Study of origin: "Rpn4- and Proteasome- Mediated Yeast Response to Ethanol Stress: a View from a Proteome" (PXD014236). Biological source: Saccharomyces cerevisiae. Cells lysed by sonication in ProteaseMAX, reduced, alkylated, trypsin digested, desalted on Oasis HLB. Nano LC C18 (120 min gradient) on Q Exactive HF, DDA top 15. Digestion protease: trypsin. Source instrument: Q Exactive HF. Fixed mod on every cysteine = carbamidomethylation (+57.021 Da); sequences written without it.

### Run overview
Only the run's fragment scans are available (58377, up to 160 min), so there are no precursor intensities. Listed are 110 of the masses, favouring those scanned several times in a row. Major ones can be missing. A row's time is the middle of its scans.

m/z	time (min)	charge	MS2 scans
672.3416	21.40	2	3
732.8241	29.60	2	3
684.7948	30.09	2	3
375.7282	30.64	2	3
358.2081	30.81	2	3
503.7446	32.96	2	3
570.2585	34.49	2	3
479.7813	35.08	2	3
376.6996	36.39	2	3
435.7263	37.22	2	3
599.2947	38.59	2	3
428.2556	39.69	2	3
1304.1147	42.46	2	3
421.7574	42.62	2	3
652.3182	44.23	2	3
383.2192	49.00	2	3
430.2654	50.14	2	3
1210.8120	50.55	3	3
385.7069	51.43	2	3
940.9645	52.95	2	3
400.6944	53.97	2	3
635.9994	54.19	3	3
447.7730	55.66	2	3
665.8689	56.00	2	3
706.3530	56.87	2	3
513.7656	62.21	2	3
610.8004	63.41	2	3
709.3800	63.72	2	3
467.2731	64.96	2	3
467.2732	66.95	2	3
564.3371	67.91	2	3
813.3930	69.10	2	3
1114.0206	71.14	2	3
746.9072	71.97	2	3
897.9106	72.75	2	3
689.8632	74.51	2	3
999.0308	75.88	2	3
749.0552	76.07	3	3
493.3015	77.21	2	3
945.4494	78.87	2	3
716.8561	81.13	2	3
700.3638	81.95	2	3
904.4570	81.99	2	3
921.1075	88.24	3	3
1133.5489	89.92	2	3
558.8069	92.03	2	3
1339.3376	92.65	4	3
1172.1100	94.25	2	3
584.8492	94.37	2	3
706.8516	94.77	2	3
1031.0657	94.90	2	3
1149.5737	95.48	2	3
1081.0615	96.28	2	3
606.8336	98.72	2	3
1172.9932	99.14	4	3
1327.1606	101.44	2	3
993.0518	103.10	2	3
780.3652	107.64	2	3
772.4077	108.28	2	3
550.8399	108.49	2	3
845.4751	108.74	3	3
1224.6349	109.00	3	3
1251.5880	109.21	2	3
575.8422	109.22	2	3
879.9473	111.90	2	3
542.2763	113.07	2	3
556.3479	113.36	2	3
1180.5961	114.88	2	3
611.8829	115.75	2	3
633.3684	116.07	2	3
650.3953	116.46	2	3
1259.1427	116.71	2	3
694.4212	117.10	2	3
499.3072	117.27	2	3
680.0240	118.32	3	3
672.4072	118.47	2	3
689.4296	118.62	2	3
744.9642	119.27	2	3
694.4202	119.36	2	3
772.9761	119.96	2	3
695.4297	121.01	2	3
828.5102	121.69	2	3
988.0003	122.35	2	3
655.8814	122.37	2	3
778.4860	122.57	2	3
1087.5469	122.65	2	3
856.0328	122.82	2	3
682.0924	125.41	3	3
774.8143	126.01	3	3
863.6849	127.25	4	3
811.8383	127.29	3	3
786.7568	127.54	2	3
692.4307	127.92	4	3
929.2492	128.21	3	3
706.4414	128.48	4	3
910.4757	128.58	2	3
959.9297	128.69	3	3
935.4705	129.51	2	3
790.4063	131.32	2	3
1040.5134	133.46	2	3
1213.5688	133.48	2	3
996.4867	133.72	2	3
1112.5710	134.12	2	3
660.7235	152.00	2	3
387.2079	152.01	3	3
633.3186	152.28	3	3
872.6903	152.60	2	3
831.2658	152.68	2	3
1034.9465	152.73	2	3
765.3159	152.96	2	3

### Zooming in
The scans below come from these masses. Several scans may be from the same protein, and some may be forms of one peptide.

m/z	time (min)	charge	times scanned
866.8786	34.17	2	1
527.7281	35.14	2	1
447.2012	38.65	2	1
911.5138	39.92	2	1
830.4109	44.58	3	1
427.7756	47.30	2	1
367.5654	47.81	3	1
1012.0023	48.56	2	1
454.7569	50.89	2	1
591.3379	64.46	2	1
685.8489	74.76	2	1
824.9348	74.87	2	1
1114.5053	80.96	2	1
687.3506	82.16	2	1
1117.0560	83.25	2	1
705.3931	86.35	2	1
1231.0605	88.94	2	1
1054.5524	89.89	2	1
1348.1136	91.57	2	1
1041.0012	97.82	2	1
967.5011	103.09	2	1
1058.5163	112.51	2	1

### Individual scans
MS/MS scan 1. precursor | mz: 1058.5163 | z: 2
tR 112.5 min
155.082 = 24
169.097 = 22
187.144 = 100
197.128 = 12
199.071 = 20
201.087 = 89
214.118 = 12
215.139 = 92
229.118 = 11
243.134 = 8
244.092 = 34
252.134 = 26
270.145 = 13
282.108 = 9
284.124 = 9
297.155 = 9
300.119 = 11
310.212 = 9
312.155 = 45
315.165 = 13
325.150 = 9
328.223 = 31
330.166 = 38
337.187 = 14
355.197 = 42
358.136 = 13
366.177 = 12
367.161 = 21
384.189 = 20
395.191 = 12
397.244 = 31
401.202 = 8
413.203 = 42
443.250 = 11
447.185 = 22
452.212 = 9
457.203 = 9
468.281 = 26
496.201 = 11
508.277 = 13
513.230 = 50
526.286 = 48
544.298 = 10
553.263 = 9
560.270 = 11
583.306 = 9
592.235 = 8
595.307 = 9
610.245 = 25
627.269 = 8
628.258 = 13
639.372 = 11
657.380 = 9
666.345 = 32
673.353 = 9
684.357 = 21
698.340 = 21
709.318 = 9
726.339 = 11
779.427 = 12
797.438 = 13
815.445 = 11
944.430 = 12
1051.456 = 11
Peptide: TILSELSALEDPATNEGGVEA (90%)
Fragment annotation:
944.430 y10
215.139 b2 +TI
328.223 b3 +L
544.298 b5 +SE
657.380 b6 +L
815.445 b8 +SA
201.087 y2-H2O
197.128 b2-H2O
310.212 b3-H2O
397.244 b4-H2O
526.286 b5-H2O
639.372 b6-H2O
797.438 b8-H2O
187.144 a2
214.118 internal GGV
244.092 internal EGG
252.134 internal PAT-H2O
270.145 internal PAT
284.124 internal DPA
312.155 internal LSE-H2O
330.166 internal LSE
358.136 internal NEGG
384.189 internal PATN
401.202 internal ELSA
443.250 internal ILSE
513.230 internal PATNE

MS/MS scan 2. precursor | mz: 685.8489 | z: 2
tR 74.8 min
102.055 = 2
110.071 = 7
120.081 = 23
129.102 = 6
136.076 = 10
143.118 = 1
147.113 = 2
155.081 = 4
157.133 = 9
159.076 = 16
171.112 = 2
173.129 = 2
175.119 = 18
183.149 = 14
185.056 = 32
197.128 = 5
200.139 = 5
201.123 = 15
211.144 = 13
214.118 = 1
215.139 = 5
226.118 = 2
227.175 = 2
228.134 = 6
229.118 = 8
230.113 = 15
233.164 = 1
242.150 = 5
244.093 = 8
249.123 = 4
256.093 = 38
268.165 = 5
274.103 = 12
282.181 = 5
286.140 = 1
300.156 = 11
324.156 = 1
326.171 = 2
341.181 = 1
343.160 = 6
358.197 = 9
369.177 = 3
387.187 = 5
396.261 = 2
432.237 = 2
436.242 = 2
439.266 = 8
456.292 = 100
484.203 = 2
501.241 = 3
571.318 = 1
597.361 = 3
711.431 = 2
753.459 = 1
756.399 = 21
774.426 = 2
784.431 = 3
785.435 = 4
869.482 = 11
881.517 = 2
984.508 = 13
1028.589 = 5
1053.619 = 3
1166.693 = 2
Peptide: DSALDIANDPLAR (99%)
Fragment annotation:
175.119 y1 +R
456.292 y4 +PLA
571.318 y5 +D
756.399 y7 +AN
869.482 y8 +I
984.508 y9 +D
274.103 b3 +DSA
387.187 b4 +L
439.266 y4-NH3
185.056 b2-H2O
256.093 b3-H2O
369.177 b4-H2O
484.203 b5-H2O
159.076 internal SA
183.149 internal PL-CO
201.123 internal LD-CO
211.144 internal PL
229.118 internal LD
282.181 internal PLA
300.156 internal ALD
326.171 internal DPL

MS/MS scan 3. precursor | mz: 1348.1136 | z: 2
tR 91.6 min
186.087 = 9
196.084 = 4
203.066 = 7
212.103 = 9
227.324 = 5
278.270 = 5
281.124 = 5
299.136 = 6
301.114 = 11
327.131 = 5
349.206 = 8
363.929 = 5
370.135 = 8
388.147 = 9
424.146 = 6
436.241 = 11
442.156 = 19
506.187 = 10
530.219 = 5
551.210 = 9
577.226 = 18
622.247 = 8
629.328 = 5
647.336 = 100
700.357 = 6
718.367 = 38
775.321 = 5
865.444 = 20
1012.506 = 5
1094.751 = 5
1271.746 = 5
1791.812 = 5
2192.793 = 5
Peptide: AYSDNAAVLDSENDAFFFAPNSTTK (90%)
Fragment annotation:
349.206 y3 +TTK
436.241 y4 +S
647.336 y6 +PN
718.367 y7 +A
865.444 y8 +F
1012.506 y9 +F
551.210 b5
622.247 b6 +A
629.328 y6-H2O
700.357 y7-H2O
775.321 b8-NH3
186.087 internal NA
203.066 internal SD
212.103 internal PN
281.124 internal PNS-H2O
299.136 internal PNS
301.114 internal DNA
388.147 internal SDNA

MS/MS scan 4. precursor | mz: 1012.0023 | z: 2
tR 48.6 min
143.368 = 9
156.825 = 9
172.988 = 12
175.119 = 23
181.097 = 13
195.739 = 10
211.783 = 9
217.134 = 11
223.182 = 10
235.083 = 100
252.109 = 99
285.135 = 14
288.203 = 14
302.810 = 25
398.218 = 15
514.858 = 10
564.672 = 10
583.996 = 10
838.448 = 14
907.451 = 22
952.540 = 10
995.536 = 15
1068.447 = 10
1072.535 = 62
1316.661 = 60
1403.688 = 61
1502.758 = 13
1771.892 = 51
Peptide: NHPTAVSPFPGAATGSGGEIR (90%)
Fragment annotation:
175.119 y1 +R
288.203 y2 +I
1072.535 y12
1316.661 y14 +PF
1403.688 y15 +S
1502.758 y16 +V
1771.892 y19 +PTA
252.109 b2 +NH
235.083 b2-NH3

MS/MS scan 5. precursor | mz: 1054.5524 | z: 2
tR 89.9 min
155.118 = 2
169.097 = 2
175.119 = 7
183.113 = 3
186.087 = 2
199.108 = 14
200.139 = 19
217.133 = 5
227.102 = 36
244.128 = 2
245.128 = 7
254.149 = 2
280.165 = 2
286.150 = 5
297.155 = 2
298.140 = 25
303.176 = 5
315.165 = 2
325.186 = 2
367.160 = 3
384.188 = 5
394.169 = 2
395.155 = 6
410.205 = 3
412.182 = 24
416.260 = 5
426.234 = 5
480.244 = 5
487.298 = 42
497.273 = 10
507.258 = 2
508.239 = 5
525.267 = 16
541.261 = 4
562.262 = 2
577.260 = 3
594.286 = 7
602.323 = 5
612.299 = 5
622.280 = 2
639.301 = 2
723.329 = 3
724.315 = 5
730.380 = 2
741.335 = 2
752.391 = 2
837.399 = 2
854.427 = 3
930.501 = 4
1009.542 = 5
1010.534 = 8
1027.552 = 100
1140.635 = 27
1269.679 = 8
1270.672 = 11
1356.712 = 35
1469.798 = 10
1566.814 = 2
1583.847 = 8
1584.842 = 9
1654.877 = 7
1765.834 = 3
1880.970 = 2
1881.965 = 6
Peptide: NLPEANLSEIPSLQDAIQR (99%)
Fragment annotation:
175.119 y1 +R
303.176 y2 +Q
416.260 y3 +I
487.298 y4 +A
602.323 y5 +D
730.380 y6 +Q
930.501 y8 +SL
1027.552 y9 +P
1140.635 y10 +I
1269.679 y11 +E
1356.712 y12 +S
1469.798 y13 +L
1583.847 y14 +N
1654.877 y15 +A
1880.970 y17 +PE
325.186 b3 +NLP
525.267 b5 +EA
752.391 b7 +NL
286.150 y2-NH3
1009.542 y9-H2O
1010.534 y9-NH3
1566.814 y14-NH3
507.258 b5-H2O
508.239 b5-NH3
622.280 b6-NH3
200.139 a2
497.273 a5
186.087 internal AN
199.108 internal PE-CO
227.102 internal PE
297.155 internal NLS-H2O
298.140 internal PEA
315.165 internal NLS
412.182 internal PEAN
426.234 internal PSLQ
541.261 internal PSLQD
612.299 internal PEANLS
1270.672 y11 isotope
1584.842 y14 isotope

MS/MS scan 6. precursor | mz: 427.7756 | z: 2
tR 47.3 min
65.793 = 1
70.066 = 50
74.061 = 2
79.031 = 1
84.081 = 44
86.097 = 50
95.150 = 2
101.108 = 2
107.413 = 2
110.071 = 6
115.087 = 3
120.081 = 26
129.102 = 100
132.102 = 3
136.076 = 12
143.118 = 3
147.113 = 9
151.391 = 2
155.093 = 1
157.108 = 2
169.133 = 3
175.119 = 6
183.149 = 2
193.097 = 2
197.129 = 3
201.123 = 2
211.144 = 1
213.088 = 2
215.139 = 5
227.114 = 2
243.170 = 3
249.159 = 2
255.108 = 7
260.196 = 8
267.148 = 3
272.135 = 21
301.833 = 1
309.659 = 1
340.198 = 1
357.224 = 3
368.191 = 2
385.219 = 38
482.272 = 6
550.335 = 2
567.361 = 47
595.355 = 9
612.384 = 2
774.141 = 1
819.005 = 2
Peptide: RLDPLLK (85%) or RDLPLLK (5%)
The peaks leave doubt about the order of one residue pair.
Fragment annotation for the first candidate:
147.113 y1 +K
260.196 y2 +L
385.219 b3 +RLD
482.272 b4 +P
595.355 b5 +L
129.102 y1-H2O
243.170 y2-NH3
368.191 b3-NH3
357.224 a3
567.361 a5
183.149 internal PL-CO
211.144 internal PL
213.088 internal DP
70.066 imm(P)
84.081 imm(K-NH3)
86.097 imm(L/I)
101.108 imm(K)

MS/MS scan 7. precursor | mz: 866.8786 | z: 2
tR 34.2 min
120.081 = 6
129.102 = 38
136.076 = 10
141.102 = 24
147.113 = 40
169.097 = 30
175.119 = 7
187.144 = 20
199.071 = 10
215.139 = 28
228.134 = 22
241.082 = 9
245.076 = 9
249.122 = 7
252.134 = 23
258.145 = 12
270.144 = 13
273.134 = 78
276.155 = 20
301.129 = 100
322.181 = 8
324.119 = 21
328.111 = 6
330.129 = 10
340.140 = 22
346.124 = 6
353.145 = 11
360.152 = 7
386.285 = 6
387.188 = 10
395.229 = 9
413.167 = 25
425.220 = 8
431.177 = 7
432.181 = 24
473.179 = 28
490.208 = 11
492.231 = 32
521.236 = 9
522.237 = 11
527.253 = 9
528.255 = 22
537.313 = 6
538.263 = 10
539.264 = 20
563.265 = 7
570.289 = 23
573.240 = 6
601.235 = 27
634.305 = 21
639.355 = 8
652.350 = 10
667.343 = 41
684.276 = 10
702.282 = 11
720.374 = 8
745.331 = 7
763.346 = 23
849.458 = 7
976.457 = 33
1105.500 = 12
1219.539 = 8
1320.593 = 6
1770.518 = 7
Peptide: EDPATNEGGVEAASEEK (99%)
Fragment annotation:
147.113 y1 +K
276.155 y2 +E
492.231 y4 +SE
563.265 y5 +A
634.305 y6 +A
763.346 y7 +E
976.457 y10 +GGV
1105.500 y11 +E
1219.539 y12 +N
1320.593 y13 +T
245.076 b2 +ED
413.167 b4 +PA
129.102 y1-H2O
258.145 y2-H2O
387.188 y3-H2O
745.331 y7-H2O
324.119 b3-H2O
252.134 internal PAT-H2O
270.144 internal PAT
328.111 internal SEE-H2O
346.124 internal SEE

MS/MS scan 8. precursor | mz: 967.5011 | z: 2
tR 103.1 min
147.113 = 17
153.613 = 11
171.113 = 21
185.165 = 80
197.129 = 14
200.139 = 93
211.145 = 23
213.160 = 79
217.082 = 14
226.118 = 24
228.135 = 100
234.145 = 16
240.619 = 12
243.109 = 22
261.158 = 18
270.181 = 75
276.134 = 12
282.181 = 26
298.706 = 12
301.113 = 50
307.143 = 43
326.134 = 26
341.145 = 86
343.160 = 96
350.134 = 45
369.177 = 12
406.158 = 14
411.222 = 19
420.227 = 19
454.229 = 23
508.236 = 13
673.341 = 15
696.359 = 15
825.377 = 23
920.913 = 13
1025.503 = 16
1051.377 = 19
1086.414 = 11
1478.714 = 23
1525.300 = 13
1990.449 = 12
Peptide: VLGVSPQDLSIFEEICK (99%)
Fragment annotation:
147.113 y1 +K
307.143 y2 +C
420.227 y3 +I
825.377 y6 +FEE
1025.503 y8 +SI
1478.714 y12
213.160 b2 +VL
270.181 b3 +G
185.165 a2
341.145 internal PQD
406.158 internal FEE
454.229 internal PQDL

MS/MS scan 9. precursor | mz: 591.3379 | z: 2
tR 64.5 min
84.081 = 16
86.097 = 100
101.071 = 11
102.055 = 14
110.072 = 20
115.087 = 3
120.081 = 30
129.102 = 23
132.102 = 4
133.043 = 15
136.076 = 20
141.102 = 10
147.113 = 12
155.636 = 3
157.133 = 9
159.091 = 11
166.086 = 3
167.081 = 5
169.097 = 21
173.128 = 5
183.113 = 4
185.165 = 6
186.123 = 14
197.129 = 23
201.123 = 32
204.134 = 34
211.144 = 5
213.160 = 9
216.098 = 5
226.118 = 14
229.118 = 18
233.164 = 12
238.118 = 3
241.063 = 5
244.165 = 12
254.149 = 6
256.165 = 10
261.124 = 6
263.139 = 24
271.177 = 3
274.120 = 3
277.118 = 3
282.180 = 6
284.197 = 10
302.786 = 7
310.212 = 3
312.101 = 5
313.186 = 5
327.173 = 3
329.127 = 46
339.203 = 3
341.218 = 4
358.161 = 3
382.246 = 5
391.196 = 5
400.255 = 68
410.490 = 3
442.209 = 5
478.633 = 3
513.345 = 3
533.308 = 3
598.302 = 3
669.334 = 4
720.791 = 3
Peptide: CPALGVAIPVGK (99%)
Fragment annotation:
147.113 y1 +K
204.134 y2 +G
400.255 y4 +PV
329.127 b3 +CPA
442.209 b4 +L
598.302 b6 +GV
669.334 b7 +A
129.102 y1-H2O
186.123 y2-H2O
382.246 y4-H2O
133.043 a1
254.149 internal PVG
282.180 internal PAL
284.197 internal VAI
310.212 internal IPV
339.203 internal PALG
341.218 internal ALGV
84.081 imm(K-NH3)
86.097 imm(L/I)

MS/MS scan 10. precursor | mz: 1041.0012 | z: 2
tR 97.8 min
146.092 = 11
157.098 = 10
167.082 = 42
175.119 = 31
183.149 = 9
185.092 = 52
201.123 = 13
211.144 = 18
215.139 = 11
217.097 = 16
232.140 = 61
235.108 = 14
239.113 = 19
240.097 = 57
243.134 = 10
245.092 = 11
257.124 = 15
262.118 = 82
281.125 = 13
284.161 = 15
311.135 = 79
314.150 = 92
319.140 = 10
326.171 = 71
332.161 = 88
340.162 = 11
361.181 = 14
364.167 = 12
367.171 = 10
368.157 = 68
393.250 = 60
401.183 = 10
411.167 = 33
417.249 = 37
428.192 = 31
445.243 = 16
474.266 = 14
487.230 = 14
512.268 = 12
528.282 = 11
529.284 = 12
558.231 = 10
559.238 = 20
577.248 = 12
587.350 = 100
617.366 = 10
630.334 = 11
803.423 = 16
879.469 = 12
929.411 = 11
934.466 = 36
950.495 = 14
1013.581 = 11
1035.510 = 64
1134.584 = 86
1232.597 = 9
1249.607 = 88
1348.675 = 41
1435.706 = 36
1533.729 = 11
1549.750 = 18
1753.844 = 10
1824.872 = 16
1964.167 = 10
Peptide: QQAGFNSVDVTMTDLLEGR (99%)
Fragment annotation:
175.119 y1 +R
232.140 y2 +G
361.181 y3 +E
474.266 y4 +L
587.350 y5 +L
803.423 y7 +TD
934.466 y8 +M
1035.510 y9 +T
1134.584 y10 +V
1249.607 y11 +D
1348.675 y12 +V
1435.706 y13 +S
1549.750 y14 +N
1753.844 y16 +GF
1824.872 y17 +A
257.124 b2 +QQ
239.113 b2-H2O
240.097 b2-NH3
311.135 b3-NH3
367.171 b4-H2O
368.157 b4-NH3
929.411 b9-H2O
201.123 internal VT
215.139 internal LE-CO
243.134 internal LE
262.118 internal FN
314.150 internal VTM-H2O
319.140 internal GFN
332.161 internal VTM

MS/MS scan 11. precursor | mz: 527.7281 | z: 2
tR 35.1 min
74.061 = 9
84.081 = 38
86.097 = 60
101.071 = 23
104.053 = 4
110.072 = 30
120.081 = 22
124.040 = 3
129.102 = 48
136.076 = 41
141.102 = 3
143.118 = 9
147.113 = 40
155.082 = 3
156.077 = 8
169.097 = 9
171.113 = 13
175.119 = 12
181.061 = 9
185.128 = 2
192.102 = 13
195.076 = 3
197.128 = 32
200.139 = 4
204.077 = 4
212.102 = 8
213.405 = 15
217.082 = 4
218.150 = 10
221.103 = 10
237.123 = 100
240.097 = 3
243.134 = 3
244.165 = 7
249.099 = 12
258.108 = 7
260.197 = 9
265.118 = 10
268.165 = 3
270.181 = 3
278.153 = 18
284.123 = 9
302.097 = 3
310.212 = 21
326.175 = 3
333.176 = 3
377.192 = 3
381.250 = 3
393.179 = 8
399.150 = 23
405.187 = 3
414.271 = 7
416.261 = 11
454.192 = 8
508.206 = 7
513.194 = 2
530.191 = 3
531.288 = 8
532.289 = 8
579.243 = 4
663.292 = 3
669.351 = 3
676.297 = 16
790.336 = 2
Peptide: TYNPADDMK (99%)
Fragment annotation:
147.113 y1 +K
278.153 y2 +M
393.179 y3 +D
508.206 y4 +D
579.243 y5 +A
676.297 y6 +P
790.336 y7 +N
265.118 b2 +TY
129.102 y1-H2O
74.061 a1
237.123 a2
284.123 internal PAD
302.097 internal ADD
399.150 internal PADD
530.191 internal PADDM
84.081 imm(K-NH3)
104.053 imm(M)
136.076 imm(Y)

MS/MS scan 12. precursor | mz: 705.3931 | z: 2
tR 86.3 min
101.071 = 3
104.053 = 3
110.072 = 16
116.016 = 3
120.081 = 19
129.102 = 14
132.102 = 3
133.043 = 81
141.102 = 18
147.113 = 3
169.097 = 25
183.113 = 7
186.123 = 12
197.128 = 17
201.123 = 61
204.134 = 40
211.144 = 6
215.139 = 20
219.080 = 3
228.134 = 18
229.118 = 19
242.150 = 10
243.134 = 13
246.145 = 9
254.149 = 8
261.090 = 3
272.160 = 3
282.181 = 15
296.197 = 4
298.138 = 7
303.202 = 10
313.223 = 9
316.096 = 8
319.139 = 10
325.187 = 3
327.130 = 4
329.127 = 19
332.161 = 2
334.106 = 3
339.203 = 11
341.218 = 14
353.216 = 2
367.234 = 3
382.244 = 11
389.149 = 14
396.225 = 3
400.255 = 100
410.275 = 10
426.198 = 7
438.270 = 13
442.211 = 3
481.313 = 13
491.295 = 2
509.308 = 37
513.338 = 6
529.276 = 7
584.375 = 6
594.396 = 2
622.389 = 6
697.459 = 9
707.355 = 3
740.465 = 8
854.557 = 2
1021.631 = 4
Compared with scan 9, this peptide measures about 228.11 Da heavier. The peaks in common include that scan's y1, y2 and y4.
Peptide: DLCPALGVAIPVGK (99%)
Fragment annotation:
147.113 y1 +K
204.134 y2 +G
303.202 y3 +V
400.255 y4 +P
513.338 y5 +I
584.375 y6 +A
740.465 y8 +GV
1021.631 y11 +PAL
229.118 b2 +DL
389.149 b3 +C
129.102 y1-H2O
186.123 y2-H2O
382.244 y4-H2O
201.123 a2
228.134 internal GVA
242.150 internal ALG
254.149 internal PVG
282.181 internal PAL
329.127 internal CPA
339.203 internal PALG
341.218 internal ALGV
367.234 internal IPVG
438.270 internal PALGV
442.211 internal LCPA
509.308 internal PALGVA
133.043 imm(C(cam))

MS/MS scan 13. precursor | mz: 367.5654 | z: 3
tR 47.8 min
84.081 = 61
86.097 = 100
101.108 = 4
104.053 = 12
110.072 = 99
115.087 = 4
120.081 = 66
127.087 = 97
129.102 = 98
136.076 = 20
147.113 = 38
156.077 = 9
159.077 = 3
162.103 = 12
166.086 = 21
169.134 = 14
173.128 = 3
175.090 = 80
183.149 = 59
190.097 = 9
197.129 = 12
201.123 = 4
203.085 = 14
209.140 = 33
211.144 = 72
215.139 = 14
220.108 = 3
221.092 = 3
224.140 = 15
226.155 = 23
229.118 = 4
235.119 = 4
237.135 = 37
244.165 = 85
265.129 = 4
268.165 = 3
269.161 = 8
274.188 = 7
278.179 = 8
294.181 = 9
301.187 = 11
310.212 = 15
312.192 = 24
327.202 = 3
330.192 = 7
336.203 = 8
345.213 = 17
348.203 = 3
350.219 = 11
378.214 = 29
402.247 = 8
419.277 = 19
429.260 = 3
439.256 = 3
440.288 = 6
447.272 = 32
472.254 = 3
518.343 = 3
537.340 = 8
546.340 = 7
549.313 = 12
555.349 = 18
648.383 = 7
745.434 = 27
Peptide: PLVHVPLTPK (99%)
Fragment annotation:
147.113 y1 +K
244.165 y2 +P
345.213 y3 +T
555.349 y5 +PL
278.179 y5++
211.144 b2 +PL
310.212 b3 +V
447.272 b4 +H
224.140 b4++
546.340 b5 +V
129.102 y1-H2O
226.155 y2-H2O
327.202 y3-H2O
440.288 y4-H2O
537.340 y5-H2O
183.149 a2
419.277 a4
518.343 a5
169.134 internal VP-CO
197.129 internal VP
209.140 internal VH-CO
215.139 internal LT
237.135 internal VH
294.181 internal PLT-H2O
312.192 internal PLT
336.203 internal VHV
350.219 internal LVH
84.081 imm(K-NH3)
86.097 imm(L/I)
101.108 imm(K)
110.072 imm(H)

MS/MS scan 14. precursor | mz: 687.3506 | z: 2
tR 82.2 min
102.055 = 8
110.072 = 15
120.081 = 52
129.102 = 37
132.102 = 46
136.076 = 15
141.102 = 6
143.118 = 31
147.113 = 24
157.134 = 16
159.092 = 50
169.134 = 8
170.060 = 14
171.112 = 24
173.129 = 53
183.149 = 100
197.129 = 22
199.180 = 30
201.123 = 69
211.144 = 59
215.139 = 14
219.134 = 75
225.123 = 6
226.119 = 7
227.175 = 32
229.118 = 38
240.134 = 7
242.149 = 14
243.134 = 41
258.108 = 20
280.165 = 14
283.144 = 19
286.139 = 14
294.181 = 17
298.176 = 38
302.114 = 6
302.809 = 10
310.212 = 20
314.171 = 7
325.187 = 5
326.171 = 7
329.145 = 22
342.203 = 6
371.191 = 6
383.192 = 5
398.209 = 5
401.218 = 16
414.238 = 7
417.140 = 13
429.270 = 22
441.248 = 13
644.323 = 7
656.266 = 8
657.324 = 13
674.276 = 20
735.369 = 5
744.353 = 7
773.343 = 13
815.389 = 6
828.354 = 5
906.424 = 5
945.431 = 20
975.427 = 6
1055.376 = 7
Peptide: WDDKEVTAPLSL (99%)
Fragment annotation:
132.102 y1 +L
219.134 y2 +S
429.270 y4 +PL
302.114 b2 +WD
417.140 b3 +D
674.276 b5 +KE
773.343 b6 +V
945.431 b8 +TA
201.123 y2-H2O
656.266 b5-H2O
280.165 internal PLS-H2O
298.176 internal PLS
102.055 imm(E)
159.092 imm(W)

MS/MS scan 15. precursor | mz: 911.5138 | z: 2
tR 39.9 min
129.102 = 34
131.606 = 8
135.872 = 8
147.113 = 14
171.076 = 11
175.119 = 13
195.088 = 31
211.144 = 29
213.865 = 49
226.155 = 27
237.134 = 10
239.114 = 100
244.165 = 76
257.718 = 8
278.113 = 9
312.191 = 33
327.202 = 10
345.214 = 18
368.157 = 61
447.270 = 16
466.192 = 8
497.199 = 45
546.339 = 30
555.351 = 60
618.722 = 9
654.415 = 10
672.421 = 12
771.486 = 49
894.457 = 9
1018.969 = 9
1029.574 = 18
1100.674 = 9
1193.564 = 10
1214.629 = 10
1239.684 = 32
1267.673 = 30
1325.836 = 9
Relative to scan 13, the neutral mass is about 721.34 Da heavier. Recurring here: that scan's y1, y2, y3 and y5. Shifted by that mass: that scan's b5 to 1267.673 (b11 here).
Peptide: THEEPKPLVHVPLTPK (99%)
Fragment annotation:
147.113 y1 +K
244.165 y2 +P
345.214 y3 +T
555.351 y5 +PL
654.415 y6 +V
1100.674 y10
1325.836 y12 +PK
239.114 b2 +TH
368.157 b3 +E
497.199 b4 +E
1267.673 b11
129.102 y1-H2O
226.155 y2-H2O
327.202 y3-H2O
1239.684 a11
211.144 internal PL
237.134 internal VH
312.191 internal PLT
447.270 internal PLVH
546.339 internal PLVHV
672.421 internal PKPLVH

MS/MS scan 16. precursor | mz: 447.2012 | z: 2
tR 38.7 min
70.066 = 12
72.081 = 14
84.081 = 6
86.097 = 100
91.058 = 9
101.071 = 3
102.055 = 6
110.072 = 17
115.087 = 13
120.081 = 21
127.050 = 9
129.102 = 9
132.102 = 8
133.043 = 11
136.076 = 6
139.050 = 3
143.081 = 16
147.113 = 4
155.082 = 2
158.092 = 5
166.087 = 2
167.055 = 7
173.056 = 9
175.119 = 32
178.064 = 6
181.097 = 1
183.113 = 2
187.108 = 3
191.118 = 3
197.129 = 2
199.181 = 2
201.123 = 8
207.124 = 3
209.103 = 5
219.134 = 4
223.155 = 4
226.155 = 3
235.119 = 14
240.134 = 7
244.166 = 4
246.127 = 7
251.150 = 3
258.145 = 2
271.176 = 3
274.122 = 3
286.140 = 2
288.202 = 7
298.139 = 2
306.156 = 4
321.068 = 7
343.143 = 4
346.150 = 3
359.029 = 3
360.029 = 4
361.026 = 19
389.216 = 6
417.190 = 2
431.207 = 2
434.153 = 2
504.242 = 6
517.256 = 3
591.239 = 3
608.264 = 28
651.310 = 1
Peptide: DGLCCIR (90%)
Fragment annotation:
175.119 y1 +R
288.202 y2 +I
608.264 y4 +CC
173.056 b2 +DG
286.140 b3 +L
158.092 y1-NH3
271.176 y2-NH3
431.207 y3-NH3
591.239 y4-NH3
258.145 a3
434.153 internal LCC
86.097 imm(L/I)
133.043 imm(C(cam))

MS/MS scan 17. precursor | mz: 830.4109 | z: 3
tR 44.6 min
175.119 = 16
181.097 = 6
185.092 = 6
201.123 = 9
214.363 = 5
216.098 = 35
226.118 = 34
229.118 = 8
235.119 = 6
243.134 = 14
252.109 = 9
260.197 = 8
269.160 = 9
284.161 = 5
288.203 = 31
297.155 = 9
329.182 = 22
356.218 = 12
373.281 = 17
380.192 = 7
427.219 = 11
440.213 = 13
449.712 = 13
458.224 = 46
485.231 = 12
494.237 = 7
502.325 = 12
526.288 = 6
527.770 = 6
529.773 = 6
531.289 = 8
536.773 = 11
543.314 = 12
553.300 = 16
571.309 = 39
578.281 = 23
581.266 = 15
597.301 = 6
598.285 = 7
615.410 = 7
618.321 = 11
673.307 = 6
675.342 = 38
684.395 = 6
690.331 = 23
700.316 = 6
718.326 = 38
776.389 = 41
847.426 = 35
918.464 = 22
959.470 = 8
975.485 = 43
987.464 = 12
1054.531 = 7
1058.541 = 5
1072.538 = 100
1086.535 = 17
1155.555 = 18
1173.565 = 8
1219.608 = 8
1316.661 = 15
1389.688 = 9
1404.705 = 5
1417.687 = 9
Relative to scan 4, the neutral mass is about 466.22 Da heavier. The peaks in common include that scan's y1, y2, y12 and y14. Shifted by that mass: scan 4's b2 to 718.326 (b6 here).
Peptide: VETHNHPTAVSPFPGAATGSGGEIR (99%)
Fragment annotation:
175.119 y1 +R
288.203 y2 +I
531.289 y5 +GGE
618.321 y6 +S
675.342 y7 +G
776.389 y8 +T
847.426 y9 +A
918.464 y10 +A
975.485 y11 +G
1072.538 y12 +P
536.773 y12++
1219.608 y13 +F
1316.661 y14 +P
229.118 b2 +VE
581.266 b5 +THN
718.326 b6 +H
987.464 b9 +PTA
494.237 b9++
1086.535 b10 +V
1173.565 b11 +S
1417.687 b13 +PF
1054.531 y12-H2O
527.770 y12-H2O++
700.316 b6-H2O
449.712 b8-H2O++
485.231 b9-H2O++
1155.555 b11-H2O
578.281 b11-H2O++
201.123 a2
690.331 a6
959.470 a9
1058.541 a10
1389.688 a13
185.092 internal SP
226.118 internal PGA
235.119 internal HP
243.134 internal EI
252.109 internal HN
284.161 internal VSP
297.155 internal PGAA
553.300 internal PTAVSP

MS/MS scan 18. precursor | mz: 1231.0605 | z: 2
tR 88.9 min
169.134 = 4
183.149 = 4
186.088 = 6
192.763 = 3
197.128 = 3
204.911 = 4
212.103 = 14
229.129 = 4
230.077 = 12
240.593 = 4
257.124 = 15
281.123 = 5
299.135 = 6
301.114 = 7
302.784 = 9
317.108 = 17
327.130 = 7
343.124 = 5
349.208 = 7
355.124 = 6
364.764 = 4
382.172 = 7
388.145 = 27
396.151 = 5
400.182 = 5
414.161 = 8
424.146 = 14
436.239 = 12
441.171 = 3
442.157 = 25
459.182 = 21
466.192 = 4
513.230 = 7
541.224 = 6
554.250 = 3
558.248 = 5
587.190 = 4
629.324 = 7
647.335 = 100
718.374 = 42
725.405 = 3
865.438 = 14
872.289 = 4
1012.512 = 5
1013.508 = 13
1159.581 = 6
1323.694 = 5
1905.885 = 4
Relative to scan 3, the neutral mass is about 234.11 Da lighter. The peaks in common include that scan's y3, y4, y6, y7, y8 and y9. Moved by the same mass: that scan's b5 to 317.108 (b3 here), b6 to 388.145 (b4 here).
Peptide: SDNAAVLDSENDAFFFAPNSTTK (99%)
Fragment annotation:
349.208 y3 +TTK
436.239 y4 +S
647.335 y6 +PN
718.374 y7 +A
865.438 y8 +F
1012.512 y9 +F
1159.581 y10 +F
317.108 b3 +SDN
388.145 b4 +A
459.182 b5 +A
558.248 b6 +V
629.324 y6-H2O
441.171 b5-H2O
442.157 b5-NH3
541.224 b6-NH3
186.088 internal NA
212.103 internal PN
230.077 internal DN
257.124 internal NAA
281.123 internal PNS-H2O
299.135 internal PNS
301.114 internal DNA
400.182 internal PNST

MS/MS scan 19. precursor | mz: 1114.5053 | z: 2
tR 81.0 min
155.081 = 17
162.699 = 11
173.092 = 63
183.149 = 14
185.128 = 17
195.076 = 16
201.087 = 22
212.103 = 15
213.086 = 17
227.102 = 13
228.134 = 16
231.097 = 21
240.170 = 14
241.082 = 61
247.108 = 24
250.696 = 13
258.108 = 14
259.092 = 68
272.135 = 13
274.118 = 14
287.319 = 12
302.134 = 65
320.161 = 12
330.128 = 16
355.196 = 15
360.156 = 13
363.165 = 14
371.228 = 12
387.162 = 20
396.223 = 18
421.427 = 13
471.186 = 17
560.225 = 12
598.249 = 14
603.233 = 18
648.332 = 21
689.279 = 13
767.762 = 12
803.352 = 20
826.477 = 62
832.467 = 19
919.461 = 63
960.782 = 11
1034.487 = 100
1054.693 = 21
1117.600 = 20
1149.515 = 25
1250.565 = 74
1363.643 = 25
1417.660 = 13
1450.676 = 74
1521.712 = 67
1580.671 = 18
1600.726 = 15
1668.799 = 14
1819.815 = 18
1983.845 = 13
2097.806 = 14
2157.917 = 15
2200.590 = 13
Peptide: TAEEEFASITDDRDPGLQYA (99%)
Fragment annotation:
648.332 y6
919.461 y8 +RD
1034.487 y9 +D
1149.515 y10 +D
1250.565 y11 +T
1363.643 y12 +I
1450.676 y13 +S
1521.712 y14 +A
1668.799 y15 +F
173.092 b2 +TA
302.134 b3 +E
560.225 b5 +EE
1580.671 b14
363.165 y3-H2O
155.081 b2-H2O
689.279 b6-H2O
201.087 internal AE
213.086 internal DP
231.097 internal EE-CO
241.082 internal EE-H2O
259.092 internal EE
272.135 internal DR
330.128 internal AEE
387.162 internal DDR
396.223 internal PGLQ

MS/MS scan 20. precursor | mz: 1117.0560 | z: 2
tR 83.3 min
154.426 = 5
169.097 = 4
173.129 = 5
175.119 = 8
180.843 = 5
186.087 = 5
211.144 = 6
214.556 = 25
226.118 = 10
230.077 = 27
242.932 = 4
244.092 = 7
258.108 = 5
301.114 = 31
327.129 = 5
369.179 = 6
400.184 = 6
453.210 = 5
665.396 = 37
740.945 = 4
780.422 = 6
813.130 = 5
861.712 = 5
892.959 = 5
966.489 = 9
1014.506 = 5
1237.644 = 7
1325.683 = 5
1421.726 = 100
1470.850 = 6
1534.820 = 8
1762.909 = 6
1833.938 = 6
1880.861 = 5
Peptide: NDAVANNLPSSALGEDTYLIR (99%)
Fragment annotation:
175.119 y1 +R
665.396 y5
780.422 y6 +D
966.489 y8 +GE
1237.644 y11 +SAL
1421.726 y13 +PS
1534.820 y14 +L
1762.909 y16 +NN
1833.938 y17 +A
230.077 b2 +ND
301.114 b3 +A
400.184 b4 +V
453.210 b5-H2O
186.087 internal AN
211.144 internal LP

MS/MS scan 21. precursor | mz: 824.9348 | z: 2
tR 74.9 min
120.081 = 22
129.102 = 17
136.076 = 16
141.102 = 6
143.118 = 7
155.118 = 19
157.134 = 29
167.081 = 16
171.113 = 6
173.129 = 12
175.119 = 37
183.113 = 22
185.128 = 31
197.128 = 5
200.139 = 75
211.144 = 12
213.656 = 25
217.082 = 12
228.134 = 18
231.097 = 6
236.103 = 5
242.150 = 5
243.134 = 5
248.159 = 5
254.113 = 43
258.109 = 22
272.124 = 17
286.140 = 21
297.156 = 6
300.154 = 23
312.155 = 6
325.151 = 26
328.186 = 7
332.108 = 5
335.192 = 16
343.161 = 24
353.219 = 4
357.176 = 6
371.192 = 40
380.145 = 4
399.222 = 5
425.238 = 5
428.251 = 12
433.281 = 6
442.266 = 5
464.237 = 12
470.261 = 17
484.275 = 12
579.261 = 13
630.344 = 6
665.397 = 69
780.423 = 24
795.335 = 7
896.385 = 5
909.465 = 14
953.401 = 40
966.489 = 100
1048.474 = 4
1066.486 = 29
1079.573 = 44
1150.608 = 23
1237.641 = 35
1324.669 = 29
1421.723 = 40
Relative to scan 20, the neutral mass is about 584.24 Da lighter. Shared peaks include that scan's y1, y5, y6, y8, y11 and y13.
Peptide: NLPSSALGEDTYLIR (90%)
Fragment annotation:
175.119 y1 +R
665.397 y5
780.423 y6 +D
909.465 y7 +E
966.489 y8 +G
1079.573 y9 +L
1150.608 y10 +A
1237.641 y11 +S
1324.669 y12 +S
1421.723 y13 +P
228.134 b2 +NL
200.139 a2
143.118 internal LG-CO
157.134 internal AL-CO
171.113 internal LG
185.128 internal AL
211.144 internal LP
217.082 internal DT
242.150 internal ALG
254.113 internal PSS-H2O
272.124 internal PSS
300.154 internal LGE
343.161 internal PSSA
371.192 internal ALGE
380.145 internal DTY
136.076 imm(Y)

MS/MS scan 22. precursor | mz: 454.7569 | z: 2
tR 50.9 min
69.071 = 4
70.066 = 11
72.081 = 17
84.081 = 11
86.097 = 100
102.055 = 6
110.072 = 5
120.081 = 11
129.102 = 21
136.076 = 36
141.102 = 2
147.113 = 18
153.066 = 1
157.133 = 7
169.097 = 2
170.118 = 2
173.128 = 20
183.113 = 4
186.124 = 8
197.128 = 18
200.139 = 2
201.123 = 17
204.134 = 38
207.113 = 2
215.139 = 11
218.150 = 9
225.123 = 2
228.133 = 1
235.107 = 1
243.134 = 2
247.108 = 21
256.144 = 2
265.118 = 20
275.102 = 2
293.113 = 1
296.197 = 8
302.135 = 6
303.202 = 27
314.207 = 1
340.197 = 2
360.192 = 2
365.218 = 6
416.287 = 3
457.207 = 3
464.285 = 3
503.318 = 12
Peptide: EYISIVGK (99%)
Fragment annotation:
147.113 y1 +K
204.134 y2 +G
303.202 y3 +V
416.287 y4 +I
503.318 y5 +S
293.113 b2 +EY
129.102 y1-H2O
186.124 y2-H2O
275.102 b2-H2O
102.055 a1
265.118 a2
173.128 internal IS-CO
183.113 internal IS-H2O
201.123 internal IS
296.197 internal ISI-H2O
314.207 internal ISI
72.081 imm(V)
84.081 imm(K-NH3)
86.097 imm(L/I)
136.076 imm(Y)

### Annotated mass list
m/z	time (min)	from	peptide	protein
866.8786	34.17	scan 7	EDPATNEGGVEAASEEK	TIF35
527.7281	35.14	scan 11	TYNPADDMK	ADE6
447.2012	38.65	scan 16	DGLCCIR	ADE6
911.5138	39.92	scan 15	THEEPKPLVHVPLTPK	ADE6
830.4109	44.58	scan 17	VETHNHPTAVSPFPGAATGSGGEIR	ADE6
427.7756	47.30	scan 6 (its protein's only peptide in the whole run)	RLDPLLK	CSH1 (rests on one peptide)
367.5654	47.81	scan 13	PLVHVPLTPK	ADE6
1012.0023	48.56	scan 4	NHPTAVSPFPGAATGSGGEIR	ADE6
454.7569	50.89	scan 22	EYISIVGK	ADE6
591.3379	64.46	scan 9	CPALGVAIPVGK	ADE6
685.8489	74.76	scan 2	DSALDIANDPLAR	ADE6
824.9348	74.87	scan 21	NLPSSALGEDTYLIR	ADE6
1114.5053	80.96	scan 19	TAEEEFASITDDRDPGLQYA	ADE6
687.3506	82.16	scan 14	WDDKEVTAPLSL	ADE6
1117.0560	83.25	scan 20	NDAVANNLPSSALGEDTYLIR	ADE6
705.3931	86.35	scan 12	DLCPALGVAIPVGK	ADE6
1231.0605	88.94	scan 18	SDNAAVLDSENDAFFFAPNSTTK	ADE6
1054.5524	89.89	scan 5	NLPEANLSEIPSLQDAIQR	ADE6
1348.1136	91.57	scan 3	AYSDNAAVLDSENDAFFFAPNSTTK	ADE6
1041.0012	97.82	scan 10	QQAGFNSVDVTMTDLLEGR	ADE6
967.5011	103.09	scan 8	VLGVSPQDLSIFEEICK	ADE6
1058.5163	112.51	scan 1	TILSELSALEDPATNEGGVEA	TIF35

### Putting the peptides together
- Scans 1 and 7: 2 peptides of Eukaryotic translation initiation factor 3 subunit G (TIF35, Q04067). These scans cover residues 125-150 of its 274 residues.
- Scans 2, 3, 4, 5, 8, 9, 10, 11, 12, 13, 14, 15, 16, 17, 18, 19, 20, 21 and 22: 19 peptides of Phosphoribosylformylglycinamidine synthase (ADE6, P38972). These scans cover residues 67-79, 82-102, 182-197, 292-316, 331-355, 592-608, 662-680, 807-820, 829-840, 998-1005, 1052-1071, 1073-1081, 1112-1130 and 1274-1280 of its 1358 residues.